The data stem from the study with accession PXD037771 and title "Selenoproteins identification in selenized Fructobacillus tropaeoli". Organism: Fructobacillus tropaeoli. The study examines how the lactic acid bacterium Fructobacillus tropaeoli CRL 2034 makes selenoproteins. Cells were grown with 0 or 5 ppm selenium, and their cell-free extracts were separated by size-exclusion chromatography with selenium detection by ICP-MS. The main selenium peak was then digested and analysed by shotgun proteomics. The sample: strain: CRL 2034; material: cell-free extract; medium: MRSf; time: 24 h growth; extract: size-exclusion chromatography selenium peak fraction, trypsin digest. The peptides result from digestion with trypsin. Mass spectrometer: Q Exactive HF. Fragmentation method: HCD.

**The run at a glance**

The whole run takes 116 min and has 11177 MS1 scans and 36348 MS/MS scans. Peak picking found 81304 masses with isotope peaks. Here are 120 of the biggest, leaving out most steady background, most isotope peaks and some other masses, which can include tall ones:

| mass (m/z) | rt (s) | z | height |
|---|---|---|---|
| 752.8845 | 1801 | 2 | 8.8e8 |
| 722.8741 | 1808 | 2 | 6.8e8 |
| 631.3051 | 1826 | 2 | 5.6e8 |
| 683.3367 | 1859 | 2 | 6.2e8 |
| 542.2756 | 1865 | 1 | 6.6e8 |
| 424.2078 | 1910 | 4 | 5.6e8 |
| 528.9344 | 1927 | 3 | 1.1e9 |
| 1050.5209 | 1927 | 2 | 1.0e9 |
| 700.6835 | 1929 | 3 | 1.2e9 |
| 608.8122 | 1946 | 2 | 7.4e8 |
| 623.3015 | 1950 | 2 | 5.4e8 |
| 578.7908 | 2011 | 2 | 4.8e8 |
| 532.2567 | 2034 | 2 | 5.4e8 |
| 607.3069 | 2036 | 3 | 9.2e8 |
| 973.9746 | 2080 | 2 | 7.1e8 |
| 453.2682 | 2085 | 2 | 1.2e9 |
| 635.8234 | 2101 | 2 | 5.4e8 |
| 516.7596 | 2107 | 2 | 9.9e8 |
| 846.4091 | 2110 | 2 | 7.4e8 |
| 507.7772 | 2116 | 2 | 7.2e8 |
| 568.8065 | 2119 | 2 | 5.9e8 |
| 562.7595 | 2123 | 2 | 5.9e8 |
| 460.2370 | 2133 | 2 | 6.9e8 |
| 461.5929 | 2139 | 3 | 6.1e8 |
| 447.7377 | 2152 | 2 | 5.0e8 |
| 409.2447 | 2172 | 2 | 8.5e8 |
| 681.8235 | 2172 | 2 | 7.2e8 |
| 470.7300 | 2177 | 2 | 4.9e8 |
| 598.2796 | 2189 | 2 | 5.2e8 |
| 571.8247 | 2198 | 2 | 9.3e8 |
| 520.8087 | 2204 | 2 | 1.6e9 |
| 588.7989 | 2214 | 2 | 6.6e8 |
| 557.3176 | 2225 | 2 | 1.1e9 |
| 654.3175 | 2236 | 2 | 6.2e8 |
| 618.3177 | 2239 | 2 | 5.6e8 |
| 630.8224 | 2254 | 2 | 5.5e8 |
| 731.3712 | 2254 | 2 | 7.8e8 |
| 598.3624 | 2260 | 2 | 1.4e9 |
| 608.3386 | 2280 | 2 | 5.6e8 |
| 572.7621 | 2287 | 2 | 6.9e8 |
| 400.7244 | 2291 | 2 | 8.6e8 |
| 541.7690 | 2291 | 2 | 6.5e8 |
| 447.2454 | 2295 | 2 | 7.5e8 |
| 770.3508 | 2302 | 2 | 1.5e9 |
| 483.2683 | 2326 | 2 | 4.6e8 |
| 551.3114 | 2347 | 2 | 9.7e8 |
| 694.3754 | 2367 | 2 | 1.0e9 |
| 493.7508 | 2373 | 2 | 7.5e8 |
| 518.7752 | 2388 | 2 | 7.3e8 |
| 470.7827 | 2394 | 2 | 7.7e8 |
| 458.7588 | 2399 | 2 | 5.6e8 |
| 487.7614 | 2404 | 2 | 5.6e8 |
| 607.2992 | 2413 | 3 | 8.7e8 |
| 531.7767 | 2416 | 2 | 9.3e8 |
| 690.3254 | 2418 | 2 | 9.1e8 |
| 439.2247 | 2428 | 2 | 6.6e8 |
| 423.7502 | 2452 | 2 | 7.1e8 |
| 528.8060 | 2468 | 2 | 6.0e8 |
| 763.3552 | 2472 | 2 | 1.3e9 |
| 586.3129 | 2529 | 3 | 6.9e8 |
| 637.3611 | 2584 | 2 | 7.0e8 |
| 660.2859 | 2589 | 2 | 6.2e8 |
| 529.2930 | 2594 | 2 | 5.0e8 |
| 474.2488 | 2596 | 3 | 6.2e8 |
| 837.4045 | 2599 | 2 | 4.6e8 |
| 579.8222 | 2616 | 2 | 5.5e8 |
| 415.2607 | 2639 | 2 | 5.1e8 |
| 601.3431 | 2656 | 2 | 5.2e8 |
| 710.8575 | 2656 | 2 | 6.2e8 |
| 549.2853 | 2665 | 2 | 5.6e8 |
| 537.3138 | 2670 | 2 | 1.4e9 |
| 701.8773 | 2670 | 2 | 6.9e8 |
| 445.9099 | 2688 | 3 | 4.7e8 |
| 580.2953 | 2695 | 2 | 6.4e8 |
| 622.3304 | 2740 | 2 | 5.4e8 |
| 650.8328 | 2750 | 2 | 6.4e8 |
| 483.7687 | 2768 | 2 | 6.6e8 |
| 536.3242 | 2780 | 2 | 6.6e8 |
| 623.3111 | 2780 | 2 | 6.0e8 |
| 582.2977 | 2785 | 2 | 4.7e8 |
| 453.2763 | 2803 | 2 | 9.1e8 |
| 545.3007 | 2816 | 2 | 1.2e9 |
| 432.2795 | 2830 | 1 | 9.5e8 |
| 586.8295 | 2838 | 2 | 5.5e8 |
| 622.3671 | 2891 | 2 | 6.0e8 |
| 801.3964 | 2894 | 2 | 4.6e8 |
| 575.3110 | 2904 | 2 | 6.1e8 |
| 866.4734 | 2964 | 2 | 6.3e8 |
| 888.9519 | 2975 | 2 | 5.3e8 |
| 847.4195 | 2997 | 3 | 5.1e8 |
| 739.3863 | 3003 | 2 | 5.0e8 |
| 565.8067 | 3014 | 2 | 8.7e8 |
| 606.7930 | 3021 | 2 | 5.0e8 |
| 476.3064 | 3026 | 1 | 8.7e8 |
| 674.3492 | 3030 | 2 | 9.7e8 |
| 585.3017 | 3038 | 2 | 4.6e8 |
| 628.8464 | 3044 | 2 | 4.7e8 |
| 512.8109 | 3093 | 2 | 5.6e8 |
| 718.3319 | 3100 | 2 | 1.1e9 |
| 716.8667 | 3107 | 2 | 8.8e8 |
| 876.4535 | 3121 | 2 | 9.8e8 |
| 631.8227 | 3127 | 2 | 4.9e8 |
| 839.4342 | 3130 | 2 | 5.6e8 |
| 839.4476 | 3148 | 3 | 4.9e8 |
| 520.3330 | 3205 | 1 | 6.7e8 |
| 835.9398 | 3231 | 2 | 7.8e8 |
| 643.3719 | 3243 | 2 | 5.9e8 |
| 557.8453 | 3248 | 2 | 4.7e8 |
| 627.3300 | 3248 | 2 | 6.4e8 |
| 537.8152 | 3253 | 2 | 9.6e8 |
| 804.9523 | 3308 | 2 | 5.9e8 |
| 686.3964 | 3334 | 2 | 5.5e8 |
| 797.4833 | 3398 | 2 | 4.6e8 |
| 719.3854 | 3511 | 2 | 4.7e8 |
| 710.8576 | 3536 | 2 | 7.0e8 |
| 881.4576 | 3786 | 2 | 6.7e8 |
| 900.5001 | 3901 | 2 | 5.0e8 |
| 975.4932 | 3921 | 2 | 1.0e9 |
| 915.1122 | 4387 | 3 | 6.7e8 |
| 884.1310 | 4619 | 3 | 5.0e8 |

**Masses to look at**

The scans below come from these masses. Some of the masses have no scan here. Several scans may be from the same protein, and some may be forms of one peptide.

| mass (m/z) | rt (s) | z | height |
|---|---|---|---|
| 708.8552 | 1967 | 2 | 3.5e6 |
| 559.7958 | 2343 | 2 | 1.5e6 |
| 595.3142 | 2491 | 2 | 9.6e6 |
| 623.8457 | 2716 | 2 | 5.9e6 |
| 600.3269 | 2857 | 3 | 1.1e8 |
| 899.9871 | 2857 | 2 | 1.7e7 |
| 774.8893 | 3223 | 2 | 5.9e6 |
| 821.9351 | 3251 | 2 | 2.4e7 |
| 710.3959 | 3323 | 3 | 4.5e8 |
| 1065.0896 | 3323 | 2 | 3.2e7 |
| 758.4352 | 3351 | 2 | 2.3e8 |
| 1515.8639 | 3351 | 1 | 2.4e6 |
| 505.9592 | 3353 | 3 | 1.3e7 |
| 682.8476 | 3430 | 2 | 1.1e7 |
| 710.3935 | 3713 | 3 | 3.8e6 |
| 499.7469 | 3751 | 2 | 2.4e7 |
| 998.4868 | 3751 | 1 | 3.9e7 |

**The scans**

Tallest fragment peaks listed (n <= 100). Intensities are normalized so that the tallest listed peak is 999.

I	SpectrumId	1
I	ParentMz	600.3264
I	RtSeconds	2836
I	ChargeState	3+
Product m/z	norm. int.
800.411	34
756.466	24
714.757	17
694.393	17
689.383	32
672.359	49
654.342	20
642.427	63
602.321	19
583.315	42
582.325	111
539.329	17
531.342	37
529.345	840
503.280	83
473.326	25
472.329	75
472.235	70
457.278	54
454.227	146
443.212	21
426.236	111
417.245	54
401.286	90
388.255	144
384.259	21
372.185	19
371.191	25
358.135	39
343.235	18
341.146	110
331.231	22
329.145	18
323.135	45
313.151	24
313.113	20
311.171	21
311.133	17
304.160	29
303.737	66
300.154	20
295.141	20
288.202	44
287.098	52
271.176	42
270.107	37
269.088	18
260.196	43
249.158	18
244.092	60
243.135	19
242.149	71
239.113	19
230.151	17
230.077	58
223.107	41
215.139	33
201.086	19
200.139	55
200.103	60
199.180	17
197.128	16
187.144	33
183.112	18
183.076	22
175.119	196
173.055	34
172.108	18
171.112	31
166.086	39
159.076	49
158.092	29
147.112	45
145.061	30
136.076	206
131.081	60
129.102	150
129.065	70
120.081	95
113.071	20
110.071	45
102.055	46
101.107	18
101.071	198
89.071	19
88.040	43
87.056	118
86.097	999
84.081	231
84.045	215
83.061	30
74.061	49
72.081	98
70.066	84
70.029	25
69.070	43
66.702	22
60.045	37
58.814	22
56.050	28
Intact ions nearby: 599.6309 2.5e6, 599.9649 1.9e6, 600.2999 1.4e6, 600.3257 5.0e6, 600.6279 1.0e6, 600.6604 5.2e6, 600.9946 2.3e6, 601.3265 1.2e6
Annotation: 74.061 (imm. T); 84.045 (imm. E-H2O); 84.081 (imm. K-NH3); 86.097 (imm. L/I); 87.056 (imm. N); 88.040 (imm. D); 101.071 (imm. Q); 101.107 (a1); 102.055 (imm. E); 158.092 (y1-NH3); 175.119 (y1); 230.151 (b2); 242.149 (int(IGA)); 244.092 (int(AGD)); 271.176 (y2-NH3); 287.098 (int(GDN)); 288.202 (y2); 311.133 (int(EAQ-H2O)); 329.145 (int(EAQ)); 343.235 (b3); 358.135 (int(AGDN)); 384.259 (y3-NH3); 401.286 (y3); 443.212 (int(LEEA)); 472.329 (y4); 529.345 (y5); 583.315 (b5-H2O); 642.427 (y6); 654.342 (b6-H2O); 672.359 (b6); 756.466 (y7); 800.411 (b7)
What it could be:
1. KTLEEAQAGDNIGALLR (0.99)

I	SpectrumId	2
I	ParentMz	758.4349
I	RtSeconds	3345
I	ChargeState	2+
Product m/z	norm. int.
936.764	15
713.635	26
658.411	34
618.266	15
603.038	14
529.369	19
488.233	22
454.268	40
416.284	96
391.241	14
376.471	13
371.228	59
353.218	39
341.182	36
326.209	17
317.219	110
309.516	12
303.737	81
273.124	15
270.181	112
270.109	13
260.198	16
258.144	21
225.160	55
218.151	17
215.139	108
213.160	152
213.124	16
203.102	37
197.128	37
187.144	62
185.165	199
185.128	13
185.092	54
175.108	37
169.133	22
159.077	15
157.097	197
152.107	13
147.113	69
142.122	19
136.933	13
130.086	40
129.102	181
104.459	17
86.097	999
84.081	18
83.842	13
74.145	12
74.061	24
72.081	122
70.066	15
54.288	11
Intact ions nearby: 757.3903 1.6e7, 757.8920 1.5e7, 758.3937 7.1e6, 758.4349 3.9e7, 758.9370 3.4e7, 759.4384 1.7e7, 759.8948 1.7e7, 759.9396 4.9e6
Annotation: 72.081 (imm. V); 74.061 (imm. T); 84.081 (imm. K-NH3); 86.097 (imm. L/I); 129.102 (a2); 130.086 (y1-NH3); 147.113 (y1); 157.097 (b2); 159.077 (int(TG)); 175.108 (int(TT-CO)); 185.092 (int(TT-H2O)); 185.165 (int(VL-CO)); 187.144 (int(LT-CO)); 197.128 (int(LT-H2O)); 203.102 (int(TT)); 213.160 (int(VL)); 215.139 (int(LT)); 260.198 (y2); 270.181 (b3); 317.219 (y3); 353.218 (b4-H2O); 371.228 (b4); 416.284 (y4); 454.268 (b5-H2O); 529.369 (y5); 658.411 (y6)
What it could be:
1. GVLTTGTEVEIVGLK (0.99)

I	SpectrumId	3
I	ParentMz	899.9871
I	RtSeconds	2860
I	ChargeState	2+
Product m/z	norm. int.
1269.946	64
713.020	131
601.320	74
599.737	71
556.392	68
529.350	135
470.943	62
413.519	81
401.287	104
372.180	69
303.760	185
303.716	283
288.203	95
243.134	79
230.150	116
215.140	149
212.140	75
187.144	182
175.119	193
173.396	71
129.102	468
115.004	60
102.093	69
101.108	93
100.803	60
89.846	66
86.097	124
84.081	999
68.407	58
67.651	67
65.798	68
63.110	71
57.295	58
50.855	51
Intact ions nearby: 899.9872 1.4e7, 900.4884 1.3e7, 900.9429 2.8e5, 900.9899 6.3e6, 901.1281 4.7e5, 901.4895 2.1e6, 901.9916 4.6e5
The same neutral mass as scan 1, at another charge and at about the same time. The peaks in common include scan 1's b2, y1, y2, y3 and y5.
Annotation: 84.081 (imm. K-NH3); 86.097 (imm. L/I); 101.108 (a1); 175.119 (y1); 212.140 (b2-H2O); 230.150 (b2); 288.203 (y2); 401.287 (y3); 529.350 (y5); 601.320 (b5)
What it could be:
1. KTLEEAQAGDNIGALLR (0.90)

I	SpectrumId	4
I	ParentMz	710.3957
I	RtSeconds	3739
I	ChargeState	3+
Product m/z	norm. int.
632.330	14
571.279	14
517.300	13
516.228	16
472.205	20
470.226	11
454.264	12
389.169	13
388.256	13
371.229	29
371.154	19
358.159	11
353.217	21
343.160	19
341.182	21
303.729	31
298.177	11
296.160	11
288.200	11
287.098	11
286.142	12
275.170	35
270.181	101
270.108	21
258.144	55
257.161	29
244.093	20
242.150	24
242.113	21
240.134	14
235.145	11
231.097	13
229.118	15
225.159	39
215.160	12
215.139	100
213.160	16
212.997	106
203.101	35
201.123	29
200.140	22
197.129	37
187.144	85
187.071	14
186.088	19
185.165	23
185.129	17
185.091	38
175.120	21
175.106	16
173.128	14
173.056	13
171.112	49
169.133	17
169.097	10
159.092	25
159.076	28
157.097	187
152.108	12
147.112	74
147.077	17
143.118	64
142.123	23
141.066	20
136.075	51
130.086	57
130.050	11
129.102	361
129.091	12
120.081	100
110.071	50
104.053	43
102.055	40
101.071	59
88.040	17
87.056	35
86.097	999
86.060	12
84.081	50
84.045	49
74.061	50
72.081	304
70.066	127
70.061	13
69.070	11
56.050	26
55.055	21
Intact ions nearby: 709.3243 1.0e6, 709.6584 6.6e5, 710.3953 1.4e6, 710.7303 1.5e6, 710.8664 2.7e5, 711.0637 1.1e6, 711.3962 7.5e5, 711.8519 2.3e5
Compared with scan 2, this peptide measures about 613.31 Da heavier. The peaks in common include scan 2's b2, b3, b4 and y1.
Annotation: 72.081 (imm. V); 74.061 (y1^2); 84.045 (imm. E-H2O); 84.081 (imm. K-NH3); 86.097 (imm. L/I); 88.040 (imm. D); 101.071 (imm. Q); 102.055 (imm. E); 129.102 (a2); 130.086 (y1-NH3); 141.066 (int(TG-H2O)); 143.118 (int(GL-CO)); 147.112 (y1); 157.097 (b2); 159.076 (int(TG)); 171.112 (int(GL)); 175.106 (int(TT-CO)); 185.091 (int(TT-H2O)); 185.165 (int(VL-CO)); 187.144 (int(LT-CO)); 197.129 (int(LT-H2O)); 201.123 (int(EV-CO)); 203.101 (int(TT)); 213.160 (int(VL)); 215.139 (int(LT)); 229.118 (int(EV)); 231.097 (int(TE)); 242.150 (int(IQ)); 257.161 (y2-H2O); 258.144 (y2-NH3); 270.181 (b3); 275.170 (y2); 353.217 (b4-H2O); 358.159 (int(EVE)); 371.229 (b4); 388.256 (y3); 389.169 (int(TGTE)); 454.264 (b5-H2O); 517.300 (y4); 632.330 (y5)
What it could be:
1. GVLTTGTEVEIVGLKDEIQK (0.90)

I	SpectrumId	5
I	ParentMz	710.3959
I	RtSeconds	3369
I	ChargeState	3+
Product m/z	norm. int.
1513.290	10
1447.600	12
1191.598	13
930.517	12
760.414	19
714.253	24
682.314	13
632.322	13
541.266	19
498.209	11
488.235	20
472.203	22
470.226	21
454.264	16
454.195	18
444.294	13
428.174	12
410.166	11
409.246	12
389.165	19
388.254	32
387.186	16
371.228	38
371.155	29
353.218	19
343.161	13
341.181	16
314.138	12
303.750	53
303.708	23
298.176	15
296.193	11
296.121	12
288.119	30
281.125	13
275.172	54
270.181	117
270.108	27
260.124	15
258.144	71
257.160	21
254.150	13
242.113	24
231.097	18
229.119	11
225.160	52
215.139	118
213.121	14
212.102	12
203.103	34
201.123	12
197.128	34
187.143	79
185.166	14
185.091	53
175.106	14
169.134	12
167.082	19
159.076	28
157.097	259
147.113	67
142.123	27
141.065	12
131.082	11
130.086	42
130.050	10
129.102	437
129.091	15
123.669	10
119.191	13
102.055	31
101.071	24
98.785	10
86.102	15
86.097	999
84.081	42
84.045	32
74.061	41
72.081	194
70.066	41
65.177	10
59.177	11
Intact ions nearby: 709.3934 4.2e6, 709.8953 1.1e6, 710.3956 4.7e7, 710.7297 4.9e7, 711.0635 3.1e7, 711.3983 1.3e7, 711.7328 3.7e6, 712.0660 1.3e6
The same precursor as scan 4, but 6 min earlier. The peaks in common include scan 4's b2, b3, b4, y1, y1^2, y2, y3 and y5.
Annotation: 72.081 (imm. V); 74.061 (y1^2); 84.045 (imm. E-H2O); 84.081 (imm. K-NH3); 86.097 (imm. L/I); 101.071 (imm. Q); 102.055 (imm. E); 129.102 (a2); 130.086 (y1-NH3); 131.082 (int(TG-CO)); 141.065 (int(TG-H2O)); 147.113 (y1); 157.097 (b2); 159.076 (int(TG)); 175.106 (int(TT-CO)); 185.091 (int(TT-H2O)); 187.143 (int(LT-CO)); 197.128 (int(LT-H2O)); 201.123 (int(EV-CO)); 203.103 (int(TT)); 215.139 (int(LT)); 229.119 (int(EV)); 231.097 (int(TE)); 242.113 (int(TTG-H2O)); 257.160 (y2-H2O); 258.144 (y2-NH3); 260.124 (int(TTG)); 270.108 (int(GTE-H2O)); 270.181 (b3); 275.172 (y2); 288.119 (int(GTE)); 353.218 (b4-H2O); 371.228 (b4); 387.186 (int(GTEV)); 388.254 (y3); 389.165 (int(TGTE)); 454.264 (b5-H2O); 632.322 (y5); 760.414 (y6); 930.517 (y8)
What it could be:
1. GVLTTGTEVEIVGLKDEIQK (0.90)

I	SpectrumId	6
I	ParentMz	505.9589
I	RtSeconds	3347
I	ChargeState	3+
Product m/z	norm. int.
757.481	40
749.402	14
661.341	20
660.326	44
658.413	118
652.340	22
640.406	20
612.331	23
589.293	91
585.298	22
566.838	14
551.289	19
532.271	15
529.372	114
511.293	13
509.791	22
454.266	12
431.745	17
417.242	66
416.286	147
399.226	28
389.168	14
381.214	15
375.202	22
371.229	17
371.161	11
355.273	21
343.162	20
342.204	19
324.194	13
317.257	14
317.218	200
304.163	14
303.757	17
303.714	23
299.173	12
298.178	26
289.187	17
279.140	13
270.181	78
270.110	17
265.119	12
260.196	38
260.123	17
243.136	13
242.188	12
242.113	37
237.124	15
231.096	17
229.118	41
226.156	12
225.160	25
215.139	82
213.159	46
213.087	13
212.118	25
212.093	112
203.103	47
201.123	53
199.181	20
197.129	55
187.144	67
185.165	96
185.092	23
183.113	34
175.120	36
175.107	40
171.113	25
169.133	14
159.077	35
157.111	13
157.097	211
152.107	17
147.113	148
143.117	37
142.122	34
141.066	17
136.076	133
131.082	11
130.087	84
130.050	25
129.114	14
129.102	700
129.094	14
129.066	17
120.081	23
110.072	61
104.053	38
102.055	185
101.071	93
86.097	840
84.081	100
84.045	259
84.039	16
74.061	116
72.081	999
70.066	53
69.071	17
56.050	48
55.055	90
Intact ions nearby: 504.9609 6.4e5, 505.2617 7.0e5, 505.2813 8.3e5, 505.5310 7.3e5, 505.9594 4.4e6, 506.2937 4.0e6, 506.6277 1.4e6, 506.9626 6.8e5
The same neutral mass as scan 2, at another charge and at about the same time. The peaks in common include scan 2's b3, b4, y1, y2, y3, y4, y5 and y6.
Annotation: 72.081 (imm. V); 74.061 (y1^2); 84.045 (imm. E-H2O); 84.081 (imm. K-NH3); 86.097 (imm. L/I); 102.055 (imm. E); 129.102 (a2); 130.087 (y1-NH3); 131.082 (int(TG-CO)); 141.066 (int(TG-H2O)); 143.117 (int(GL-CO)); 147.113 (y1); 157.097 (b2); 159.077 (int(TG)); 171.113 (int(GL)); 175.107 (int(TT-CO)); 185.092 (int(TT-H2O)); 185.165 (int(VL-CO)); 187.144 (int(LT-CO)); 197.129 (int(LT-H2O)); 201.123 (int(EV-CO)); 203.103 (int(TT)); 213.087 (int(TE-H2O)); 213.159 (int(VL)); 215.139 (int(LT)); 229.118 (int(EV)); 231.096 (int(TE)); 242.113 (int(TTG-H2O)); 242.188 (a3); 243.136 (int(EI)); 260.123 (int(TTG)); 260.196 (y2); 270.181 (b3); 317.218 (y3); 324.194 (int(VEI-H2O)); 342.204 (int(VEI)); 371.229 (b4); 389.168 (int(TGTE)); 399.226 (int(EIVG)); 416.286 (y4); 454.266 (b5-H2O); 529.372 (y5); 612.331 (b7-H2O); 640.406 (y6-H2O); 658.413 (y6); 757.481 (y7)
What it could be:
1. GVLTTGTEVEIVGLK (0.99)

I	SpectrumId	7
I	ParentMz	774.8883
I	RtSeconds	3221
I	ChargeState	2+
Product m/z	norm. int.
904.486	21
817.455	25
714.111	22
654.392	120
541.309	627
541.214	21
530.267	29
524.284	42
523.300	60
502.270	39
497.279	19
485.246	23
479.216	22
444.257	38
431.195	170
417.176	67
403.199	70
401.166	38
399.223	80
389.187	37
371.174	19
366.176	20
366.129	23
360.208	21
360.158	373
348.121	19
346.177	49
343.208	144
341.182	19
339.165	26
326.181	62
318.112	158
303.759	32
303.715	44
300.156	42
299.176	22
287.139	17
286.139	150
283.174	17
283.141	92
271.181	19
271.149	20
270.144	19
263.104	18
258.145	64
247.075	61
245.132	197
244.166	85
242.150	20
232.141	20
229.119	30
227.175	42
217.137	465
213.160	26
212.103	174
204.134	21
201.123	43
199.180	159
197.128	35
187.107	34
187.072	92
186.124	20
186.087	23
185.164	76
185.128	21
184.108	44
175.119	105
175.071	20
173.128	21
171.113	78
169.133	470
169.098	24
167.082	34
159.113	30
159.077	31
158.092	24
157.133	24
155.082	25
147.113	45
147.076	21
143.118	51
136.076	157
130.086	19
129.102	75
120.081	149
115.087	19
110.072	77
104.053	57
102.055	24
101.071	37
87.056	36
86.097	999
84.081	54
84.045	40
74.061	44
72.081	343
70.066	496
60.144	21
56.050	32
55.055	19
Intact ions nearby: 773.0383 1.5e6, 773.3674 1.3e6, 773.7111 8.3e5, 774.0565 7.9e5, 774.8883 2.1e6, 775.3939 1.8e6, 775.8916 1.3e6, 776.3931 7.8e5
Annotation: 70.066 (imm. P); 72.081 (imm. V); 74.061 (imm. T); 86.097 (imm. L/I); 104.053 (imm. M); 136.076 (imm. Y); 143.118 (int(AV-CO)); 158.092 (y1-NH3); 159.077 (int(DA-CO)); 169.098 (int(PA)); 171.113 (int(AV)); 175.119 (y1); 187.072 (int(DA)); 217.137 (a2); 245.132 (b2); 247.075 (int(MD)); 270.144 (int(TPA)); 286.139 (int(DAV)); 318.112 (int(MDA)); 326.181 (y3-NH3); 343.208 (y3); 348.121 (int(DSY-H2O)); 360.158 (b3); 366.129 (int(DSY)); 401.166 (int(DAVD)); 403.199 (a4); 431.195 (b4); 444.257 (y4); 479.216 (int(DSYI)); 502.270 (a5); 523.300 (y5-H2O); 524.284 (y5-NH3); 530.267 (b5); 541.309 (y5); 654.392 (y6); 817.455 (y7); 904.486 (y8)
What it could be:
1. LMDAVDSYIPTPAR (0.99)

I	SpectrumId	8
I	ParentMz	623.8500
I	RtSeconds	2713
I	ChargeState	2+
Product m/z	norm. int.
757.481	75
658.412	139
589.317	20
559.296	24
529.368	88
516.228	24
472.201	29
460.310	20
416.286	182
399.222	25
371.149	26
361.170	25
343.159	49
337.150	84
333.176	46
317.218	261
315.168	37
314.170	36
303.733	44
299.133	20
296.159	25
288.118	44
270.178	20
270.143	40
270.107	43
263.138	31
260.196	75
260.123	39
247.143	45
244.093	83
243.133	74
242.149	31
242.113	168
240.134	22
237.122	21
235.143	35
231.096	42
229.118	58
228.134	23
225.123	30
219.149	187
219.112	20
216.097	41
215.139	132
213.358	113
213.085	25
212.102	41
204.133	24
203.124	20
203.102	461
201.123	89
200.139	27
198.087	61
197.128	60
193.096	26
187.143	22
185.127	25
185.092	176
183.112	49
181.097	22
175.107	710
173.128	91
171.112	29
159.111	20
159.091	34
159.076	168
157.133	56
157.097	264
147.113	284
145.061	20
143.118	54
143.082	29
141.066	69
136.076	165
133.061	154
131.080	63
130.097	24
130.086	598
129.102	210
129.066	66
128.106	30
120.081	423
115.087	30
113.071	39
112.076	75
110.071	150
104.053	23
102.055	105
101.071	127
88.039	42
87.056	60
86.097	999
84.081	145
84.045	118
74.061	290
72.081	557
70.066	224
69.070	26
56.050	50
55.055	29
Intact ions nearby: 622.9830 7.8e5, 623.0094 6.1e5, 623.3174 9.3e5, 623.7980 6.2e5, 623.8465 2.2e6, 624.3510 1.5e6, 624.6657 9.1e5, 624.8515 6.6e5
Compared with scan 6, the neutral mass is about 269.17 Da lighter. Shared peaks include scan 6's y1, y2, y3, y4, y5, y6 and y7.
Annotation: 72.081 (imm. V); 74.061 (a1); 84.045 (imm. E-H2O); 84.081 (imm. K-NH3); 86.097 (imm. L/I); 102.055 (imm. E); 129.102 (y1-H2O); 130.086 (y1-NH3); 131.080 (int(TG-CO)); 141.066 (int(TG-H2O)); 143.118 (int(GL-CO)); 147.113 (y1); 157.097 (int(VG)); 159.076 (int(TG)); 171.112 (int(GL)); 175.107 (a2); 185.092 (b2-H2O); 201.123 (int(EV-CO)); 203.102 (b2); 213.085 (int(TE-H2O)); 215.139 (int(EI-CO)); 225.123 (int(EI-H2O)); 229.118 (int(EV)); 231.096 (int(TE)); 242.113 (b3-H2O); 243.133 (int(EI)); 260.123 (b3); 260.196 (y2); 270.107 (int(GTE-H2O)); 288.118 (int(GTE)); 317.218 (y3); 333.176 (a4); 343.159 (b4-H2O); 361.170 (b4); 399.222 (int(EIVG)); 416.286 (y4); 472.201 (b5-H2O); 529.368 (y5); 658.412 (y6); 757.481 (y7)
What it could be:
1. TTGTEVEIVGLK (0.99)

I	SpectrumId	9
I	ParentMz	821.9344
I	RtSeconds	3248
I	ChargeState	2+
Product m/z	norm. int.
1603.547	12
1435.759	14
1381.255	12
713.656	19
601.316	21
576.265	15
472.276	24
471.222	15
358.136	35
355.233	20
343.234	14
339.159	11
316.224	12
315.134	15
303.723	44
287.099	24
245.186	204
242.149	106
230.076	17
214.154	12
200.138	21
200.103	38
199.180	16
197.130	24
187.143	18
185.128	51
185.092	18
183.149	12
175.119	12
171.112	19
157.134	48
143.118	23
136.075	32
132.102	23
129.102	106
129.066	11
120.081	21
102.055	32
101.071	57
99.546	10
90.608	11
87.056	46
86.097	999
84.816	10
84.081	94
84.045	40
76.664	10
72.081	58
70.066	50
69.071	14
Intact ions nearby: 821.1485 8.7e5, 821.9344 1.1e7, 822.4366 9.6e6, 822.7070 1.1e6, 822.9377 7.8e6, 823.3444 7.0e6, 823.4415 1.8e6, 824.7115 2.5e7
Relative to scan 1, the neutral mass is about 156.10 Da lighter. The peaks in common include scan 1's b3. Shifted by that mass: scan 1's y2 to 132.102 (y1 here), y3 to 245.186 (y2 here), y4 to 316.224 (y3 here).
Annotation: 84.045 (imm. E-H2O); 84.081 (imm. K-NH3); 86.097 (imm. L/I); 87.056 (imm. N); 101.071 (imm. Q); 102.055 (imm. E); 129.066 (int(AG)); 132.102 (y1); 143.118 (int(IG-CO)); 157.134 (int(AL-CO)); 171.112 (int(IG)); 185.128 (int(AL)); 200.103 (int(AQ)); 230.076 (int(DN)); 242.149 (int(IGA)); 245.186 (y2); 287.099 (int(GDN)); 316.224 (y3); 343.234 (b3); 355.233 (y4-H2O); 358.136 (int(AGDN)); 472.276 (b4); 601.316 (b5)
What it could be:
1. KTLEEAQAGDNIGALL (0.80)
2. another sequence or form (0.20)

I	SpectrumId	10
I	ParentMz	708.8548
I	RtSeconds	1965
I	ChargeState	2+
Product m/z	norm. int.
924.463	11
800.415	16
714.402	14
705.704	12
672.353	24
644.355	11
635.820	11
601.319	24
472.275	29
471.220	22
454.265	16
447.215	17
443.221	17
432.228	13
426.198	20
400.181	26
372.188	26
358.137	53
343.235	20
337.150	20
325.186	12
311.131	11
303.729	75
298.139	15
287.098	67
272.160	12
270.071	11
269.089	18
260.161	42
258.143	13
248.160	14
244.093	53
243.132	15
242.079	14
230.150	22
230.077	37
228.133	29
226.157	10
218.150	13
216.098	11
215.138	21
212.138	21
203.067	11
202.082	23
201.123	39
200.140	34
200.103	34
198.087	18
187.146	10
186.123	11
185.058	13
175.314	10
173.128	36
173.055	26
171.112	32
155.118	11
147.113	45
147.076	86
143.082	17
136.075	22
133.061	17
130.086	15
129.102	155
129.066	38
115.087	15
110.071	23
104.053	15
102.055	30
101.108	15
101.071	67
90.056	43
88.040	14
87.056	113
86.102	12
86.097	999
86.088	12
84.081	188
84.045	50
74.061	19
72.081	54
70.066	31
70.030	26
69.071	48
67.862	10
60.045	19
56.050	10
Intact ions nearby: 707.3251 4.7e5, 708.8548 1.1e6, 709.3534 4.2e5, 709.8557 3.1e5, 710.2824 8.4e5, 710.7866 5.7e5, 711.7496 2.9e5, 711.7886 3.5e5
Relative to scan 1, the neutral mass is about 382.26 Da lighter. Shared peaks include that scan's b2, b3, b6 and b7. Moved by the same mass: scan 1's y6 to 260.161 (y3 here).
Annotation: 74.061 (imm. T); 84.045 (imm. E-H2O); 84.081 (imm. K-NH3); 86.097 (imm. L/I); 87.056 (imm. N); 88.040 (imm. D); 90.056 (y1); 101.071 (imm. Q); 101.108 (a1); 102.055 (imm. E); 129.066 (y2-H2O); 147.076 (y2); 171.112 (int(IG)); 173.055 (int(GD)); 187.146 (int(TL-CO)); 200.103 (int(AQ)); 200.140 (int(NI-CO)); 202.082 (int(DN-CO)); 212.138 (b2-H2O); 215.138 (int(TL)); 228.133 (int(NI)); 230.077 (int(DN)); 230.150 (b2); 243.132 (int(LE)); 244.093 (int(AGD)); 260.161 (y3); 287.098 (int(GDN)); 343.235 (b3); 358.137 (int(AGDN)); 400.181 (int(EAQA)); 454.265 (b4-H2O); 471.220 (y5-H2O); 472.275 (b4); 601.319 (b5); 635.820 (b12^2); 672.353 (b6); 800.415 (b7)
What it could be:
1. KTLEEAQAGDNIGA (0.90)

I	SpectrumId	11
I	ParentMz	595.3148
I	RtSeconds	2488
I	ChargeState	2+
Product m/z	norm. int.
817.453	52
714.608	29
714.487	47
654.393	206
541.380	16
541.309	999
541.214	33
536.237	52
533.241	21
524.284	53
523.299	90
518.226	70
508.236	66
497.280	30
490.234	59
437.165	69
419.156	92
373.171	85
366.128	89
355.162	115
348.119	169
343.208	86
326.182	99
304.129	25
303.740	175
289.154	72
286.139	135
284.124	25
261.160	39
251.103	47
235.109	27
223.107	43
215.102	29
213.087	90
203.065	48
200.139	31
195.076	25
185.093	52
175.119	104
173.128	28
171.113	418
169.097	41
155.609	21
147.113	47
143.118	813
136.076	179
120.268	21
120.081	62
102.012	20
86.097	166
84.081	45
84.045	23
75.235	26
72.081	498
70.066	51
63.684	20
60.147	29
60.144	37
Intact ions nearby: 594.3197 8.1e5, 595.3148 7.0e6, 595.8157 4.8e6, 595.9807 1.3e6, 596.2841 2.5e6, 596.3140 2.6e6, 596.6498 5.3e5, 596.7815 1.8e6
Relative to scan 7, this peptide measures about 359.15 Da lighter. Recurring here: scan 7's y1, y3, y5, y6 and y7.
Annotation: 70.066 (imm. P); 72.081 (imm. V); 86.097 (imm. L/I); 136.076 (imm. Y); 143.118 (a2); 169.097 (int(PA)); 171.113 (b2); 175.119 (y1); 203.065 (int(DS)); 215.102 (int(VD)); 223.107 (int(SY-CO)); 251.103 (int(SY)); 286.139 (b3); 326.182 (y3-NH3); 343.208 (y3); 348.119 (int(DSY-H2O)); 355.162 (b4-H2O); 366.128 (int(DSY)); 373.171 (b4); 508.236 (a5); 518.226 (b5-H2O); 523.299 (y5-H2O); 524.284 (y5-NH3); 536.237 (b5); 541.309 (y5); 654.393 (y6); 817.453 (y7)
What it could be:
1. AVDSYIPTPAR (0.99)

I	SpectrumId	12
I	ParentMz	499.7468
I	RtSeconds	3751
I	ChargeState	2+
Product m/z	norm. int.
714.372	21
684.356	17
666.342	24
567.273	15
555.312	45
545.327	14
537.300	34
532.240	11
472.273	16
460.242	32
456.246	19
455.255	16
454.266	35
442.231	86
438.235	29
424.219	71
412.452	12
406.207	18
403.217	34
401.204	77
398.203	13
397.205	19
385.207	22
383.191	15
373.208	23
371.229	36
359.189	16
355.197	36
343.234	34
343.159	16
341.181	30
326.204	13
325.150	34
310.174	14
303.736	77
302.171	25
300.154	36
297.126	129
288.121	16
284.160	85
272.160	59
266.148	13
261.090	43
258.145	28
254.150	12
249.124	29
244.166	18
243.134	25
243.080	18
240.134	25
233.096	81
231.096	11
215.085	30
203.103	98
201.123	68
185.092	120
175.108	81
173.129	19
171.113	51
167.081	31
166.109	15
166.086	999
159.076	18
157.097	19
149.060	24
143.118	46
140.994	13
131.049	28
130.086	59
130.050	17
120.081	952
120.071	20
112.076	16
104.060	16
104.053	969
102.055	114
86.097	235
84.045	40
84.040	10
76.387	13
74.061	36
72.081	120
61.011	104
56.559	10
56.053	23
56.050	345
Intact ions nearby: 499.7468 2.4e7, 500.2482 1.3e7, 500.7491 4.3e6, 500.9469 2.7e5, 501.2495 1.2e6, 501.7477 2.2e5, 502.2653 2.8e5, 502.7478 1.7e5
Annotation: 72.081 (imm. V); 74.061 (a1); 84.045 (imm. E-H2O); 86.097 (imm. L/I); 102.055 (imm. E); 104.053 (imm. M); 120.081 (imm. F); 143.118 (int(GI-CO)); 159.076 (int(TG)); 166.086 (y1); 171.113 (int(GI)); 173.129 (int(TV-CO)); 175.108 (a2); 185.092 (b2-H2O); 201.123 (int(TV)); 203.103 (b2); 233.096 (int(EM-CO)); 240.134 (int(VTG-H2O)); 243.080 (int(EM-H2O)); 243.134 (int(IE)); 254.150 (int(TGI-H2O)); 258.145 (int(VTG)); 261.090 (int(EM)); 272.160 (int(TGI)); 284.160 (b3-H2O); 297.126 (y2); 300.154 (int(GIE)); 302.171 (b3); 371.229 (int(VTGI)); 385.207 (b4-H2O); 401.204 (int(TGIE)); 403.217 (b4); 442.231 (b5-H2O); 460.242 (b5); 555.312 (b6-H2O); 684.356 (b7-H2O)
What it could be:
1. TTVTGIEMF (0.99)

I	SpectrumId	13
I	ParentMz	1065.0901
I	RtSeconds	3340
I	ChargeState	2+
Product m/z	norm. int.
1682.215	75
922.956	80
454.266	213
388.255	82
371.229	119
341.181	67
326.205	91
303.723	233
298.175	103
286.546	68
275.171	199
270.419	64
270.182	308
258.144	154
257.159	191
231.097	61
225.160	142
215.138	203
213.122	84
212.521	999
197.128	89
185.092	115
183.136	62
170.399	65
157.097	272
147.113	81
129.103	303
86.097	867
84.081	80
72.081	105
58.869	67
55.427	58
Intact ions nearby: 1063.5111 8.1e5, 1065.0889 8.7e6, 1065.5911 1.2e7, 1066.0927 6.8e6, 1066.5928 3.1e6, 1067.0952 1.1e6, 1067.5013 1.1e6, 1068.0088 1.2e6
Same neutral mass as scan 5, in a different charge state and at about the same time. The peaks in common include that scan's b2, b3, b4, y1, y2 and y3.
Annotation: 72.081 (imm. V); 84.081 (imm. K-NH3); 86.097 (imm. L/I); 129.103 (a2); 147.113 (y1); 157.097 (b2); 197.128 (int(LT-H2O)); 215.138 (int(LT)); 231.097 (int(TE)); 257.159 (y2-H2O); 258.144 (y2-NH3); 270.182 (b3); 275.171 (y2); 371.229 (b4); 388.255 (y3); 454.266 (b5-H2O)
What it could be:
1. GVLTTGTEVEIVGLKDEIQK (0.90)

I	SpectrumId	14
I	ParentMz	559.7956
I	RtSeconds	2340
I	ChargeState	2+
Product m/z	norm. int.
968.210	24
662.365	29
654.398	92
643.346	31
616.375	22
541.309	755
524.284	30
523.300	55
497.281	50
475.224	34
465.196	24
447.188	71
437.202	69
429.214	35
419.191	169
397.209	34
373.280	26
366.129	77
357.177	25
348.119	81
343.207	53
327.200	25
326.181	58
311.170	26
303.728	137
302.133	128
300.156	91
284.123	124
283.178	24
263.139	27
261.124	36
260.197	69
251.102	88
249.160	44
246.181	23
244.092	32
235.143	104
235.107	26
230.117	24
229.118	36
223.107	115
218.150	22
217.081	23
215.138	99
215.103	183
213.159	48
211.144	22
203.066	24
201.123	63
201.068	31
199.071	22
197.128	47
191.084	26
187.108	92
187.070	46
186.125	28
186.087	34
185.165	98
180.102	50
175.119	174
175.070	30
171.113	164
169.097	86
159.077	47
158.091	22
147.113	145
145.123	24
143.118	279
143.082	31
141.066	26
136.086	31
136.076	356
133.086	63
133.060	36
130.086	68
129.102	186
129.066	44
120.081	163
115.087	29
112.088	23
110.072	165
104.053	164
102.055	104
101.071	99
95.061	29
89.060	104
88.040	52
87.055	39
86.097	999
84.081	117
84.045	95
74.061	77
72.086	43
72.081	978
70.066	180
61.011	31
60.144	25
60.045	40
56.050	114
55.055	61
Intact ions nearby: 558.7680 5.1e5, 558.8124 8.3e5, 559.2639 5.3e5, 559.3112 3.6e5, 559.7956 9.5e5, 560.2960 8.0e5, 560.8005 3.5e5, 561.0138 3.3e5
Relative to scan 11, the neutral mass is about 71.04 Da lighter. Recurring here: that scan's y1, y3, y5 and y6. Shifted by that mass: scan 11's b3 to 215.103 (b2 here), b4 to 302.133 (b3 here), b5 to 465.196 (b4 here).
Annotation: 60.045 (imm. S); 70.066 (imm. P); 72.081 (imm. V); 74.061 (imm. T); 86.097 (imm. L/I); 88.040 (imm. D); 112.088 (imm. R-NH3); 136.076 (imm. Y); 158.091 (y1-NH3); 169.097 (int(PA)); 175.070 (int(DS-CO)); 175.119 (y1); 187.108 (a2); 203.066 (int(DS)); 211.144 (int(IP)); 215.103 (b2); 223.107 (int(SY-CO)); 251.102 (int(SY)); 284.123 (b3-H2O); 302.133 (b3); 326.181 (y3-NH3); 343.207 (y3); 348.119 (int(DSY-H2O)); 366.129 (int(DSY)); 437.202 (a4); 447.188 (b4-H2O); 465.196 (b4); 523.300 (y5-H2O); 524.284 (y5-NH3); 541.309 (y5); 654.398 (y6)
What it could be:
1. VDSYIPTPAR (0.99)

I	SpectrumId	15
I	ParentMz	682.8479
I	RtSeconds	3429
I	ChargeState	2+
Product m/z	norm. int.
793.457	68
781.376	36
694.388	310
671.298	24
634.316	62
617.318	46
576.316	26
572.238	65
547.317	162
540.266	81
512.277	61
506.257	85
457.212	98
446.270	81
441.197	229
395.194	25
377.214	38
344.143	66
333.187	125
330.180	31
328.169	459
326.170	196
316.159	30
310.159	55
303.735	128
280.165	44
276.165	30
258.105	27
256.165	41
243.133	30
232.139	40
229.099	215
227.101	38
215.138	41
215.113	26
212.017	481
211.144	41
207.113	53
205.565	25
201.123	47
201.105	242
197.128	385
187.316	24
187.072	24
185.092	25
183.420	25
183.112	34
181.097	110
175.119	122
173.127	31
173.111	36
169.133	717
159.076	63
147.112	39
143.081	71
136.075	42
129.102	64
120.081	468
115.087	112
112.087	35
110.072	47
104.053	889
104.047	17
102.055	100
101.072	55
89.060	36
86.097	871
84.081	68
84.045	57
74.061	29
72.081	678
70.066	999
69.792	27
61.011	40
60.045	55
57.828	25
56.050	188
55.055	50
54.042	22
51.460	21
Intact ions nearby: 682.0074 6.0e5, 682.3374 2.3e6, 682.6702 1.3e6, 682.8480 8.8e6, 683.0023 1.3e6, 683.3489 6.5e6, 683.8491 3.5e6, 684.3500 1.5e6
Annotation: 70.066 (imm. P); 72.081 (imm. V); 74.061 (imm. T); 84.045 (imm. E-H2O); 86.097 (imm. L/I); 102.055 (imm. E); 104.053 (imm. M); 112.087 (imm. R-NH3); 120.081 (imm. F); 159.076 (int(TG)); 169.133 (int(PV-CO)); 175.119 (y1); 197.128 (int(PV)); 201.105 (a2); 215.113 (y2-NH3); 215.138 (int(TI)); 229.099 (b2); 232.139 (y2); 310.159 (b3-H2O); 316.159 (y3-NH3); 326.170 (int(PVE)); 328.169 (b3); 333.187 (y3); 344.143 (int(VED)); 441.197 (int(PVED)); 446.270 (y4); 457.212 (b4); 540.266 (int(PVEDV)); 547.317 (y5); 572.238 (b5); 617.318 (y11^2); 671.298 (b6); 694.388 (y6); 793.457 (y7)
What it could be:
1. MPVEDVFTITGR (0.99)

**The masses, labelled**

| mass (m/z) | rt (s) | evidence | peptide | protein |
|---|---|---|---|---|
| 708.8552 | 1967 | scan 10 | KTLEEAQAGDNIGA | tuf |
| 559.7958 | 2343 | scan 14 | VDSYIPTPAR | tuf |
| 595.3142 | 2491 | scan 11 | AVDSYIPTPAR | tuf |
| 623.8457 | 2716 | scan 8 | TTGTEVEIVGLK | tuf |
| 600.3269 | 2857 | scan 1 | KTLEEAQAGDNIGALLR | tuf |
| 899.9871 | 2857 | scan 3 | KTLEEAQAGDNIGALLR | tuf |
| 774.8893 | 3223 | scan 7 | LMDAVDSYIPTPAR | tuf |
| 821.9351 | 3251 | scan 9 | KTLEEAQAGDNIGALL (uncertain) | tuf, if the peptide is right |
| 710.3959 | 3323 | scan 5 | GVLTTGTEVEIVGLKDEIQK | tuf |
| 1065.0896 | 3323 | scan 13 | GVLTTGTEVEIVGLKDEIQK | tuf |
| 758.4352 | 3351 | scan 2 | GVLTTGTEVEIVGLK | tuf |
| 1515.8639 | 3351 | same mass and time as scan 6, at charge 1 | GVLTTGTEVEIVGLK | tuf |
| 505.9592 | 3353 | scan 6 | GVLTTGTEVEIVGLK | tuf |
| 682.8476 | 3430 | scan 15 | MPVEDVFTITGR | tuf |
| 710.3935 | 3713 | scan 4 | GVLTTGTEVEIVGLKDEIQK | tuf |
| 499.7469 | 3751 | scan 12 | TTVTGIEMF | tuf |
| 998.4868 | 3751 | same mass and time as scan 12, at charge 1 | TTVTGIEMF | tuf |

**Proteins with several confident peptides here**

- Scans 1, 2, 3, 4, 5, 6, 7, 8, 10, 11, 12, 13, 14 and 15: 10 peptides of Elongation factor Tu (tuf, A0A3F3H228). These scans cover residues 192-205, 213-224, 235-263 and 265-281 of its 395 residues. Scan 9 may belong here too.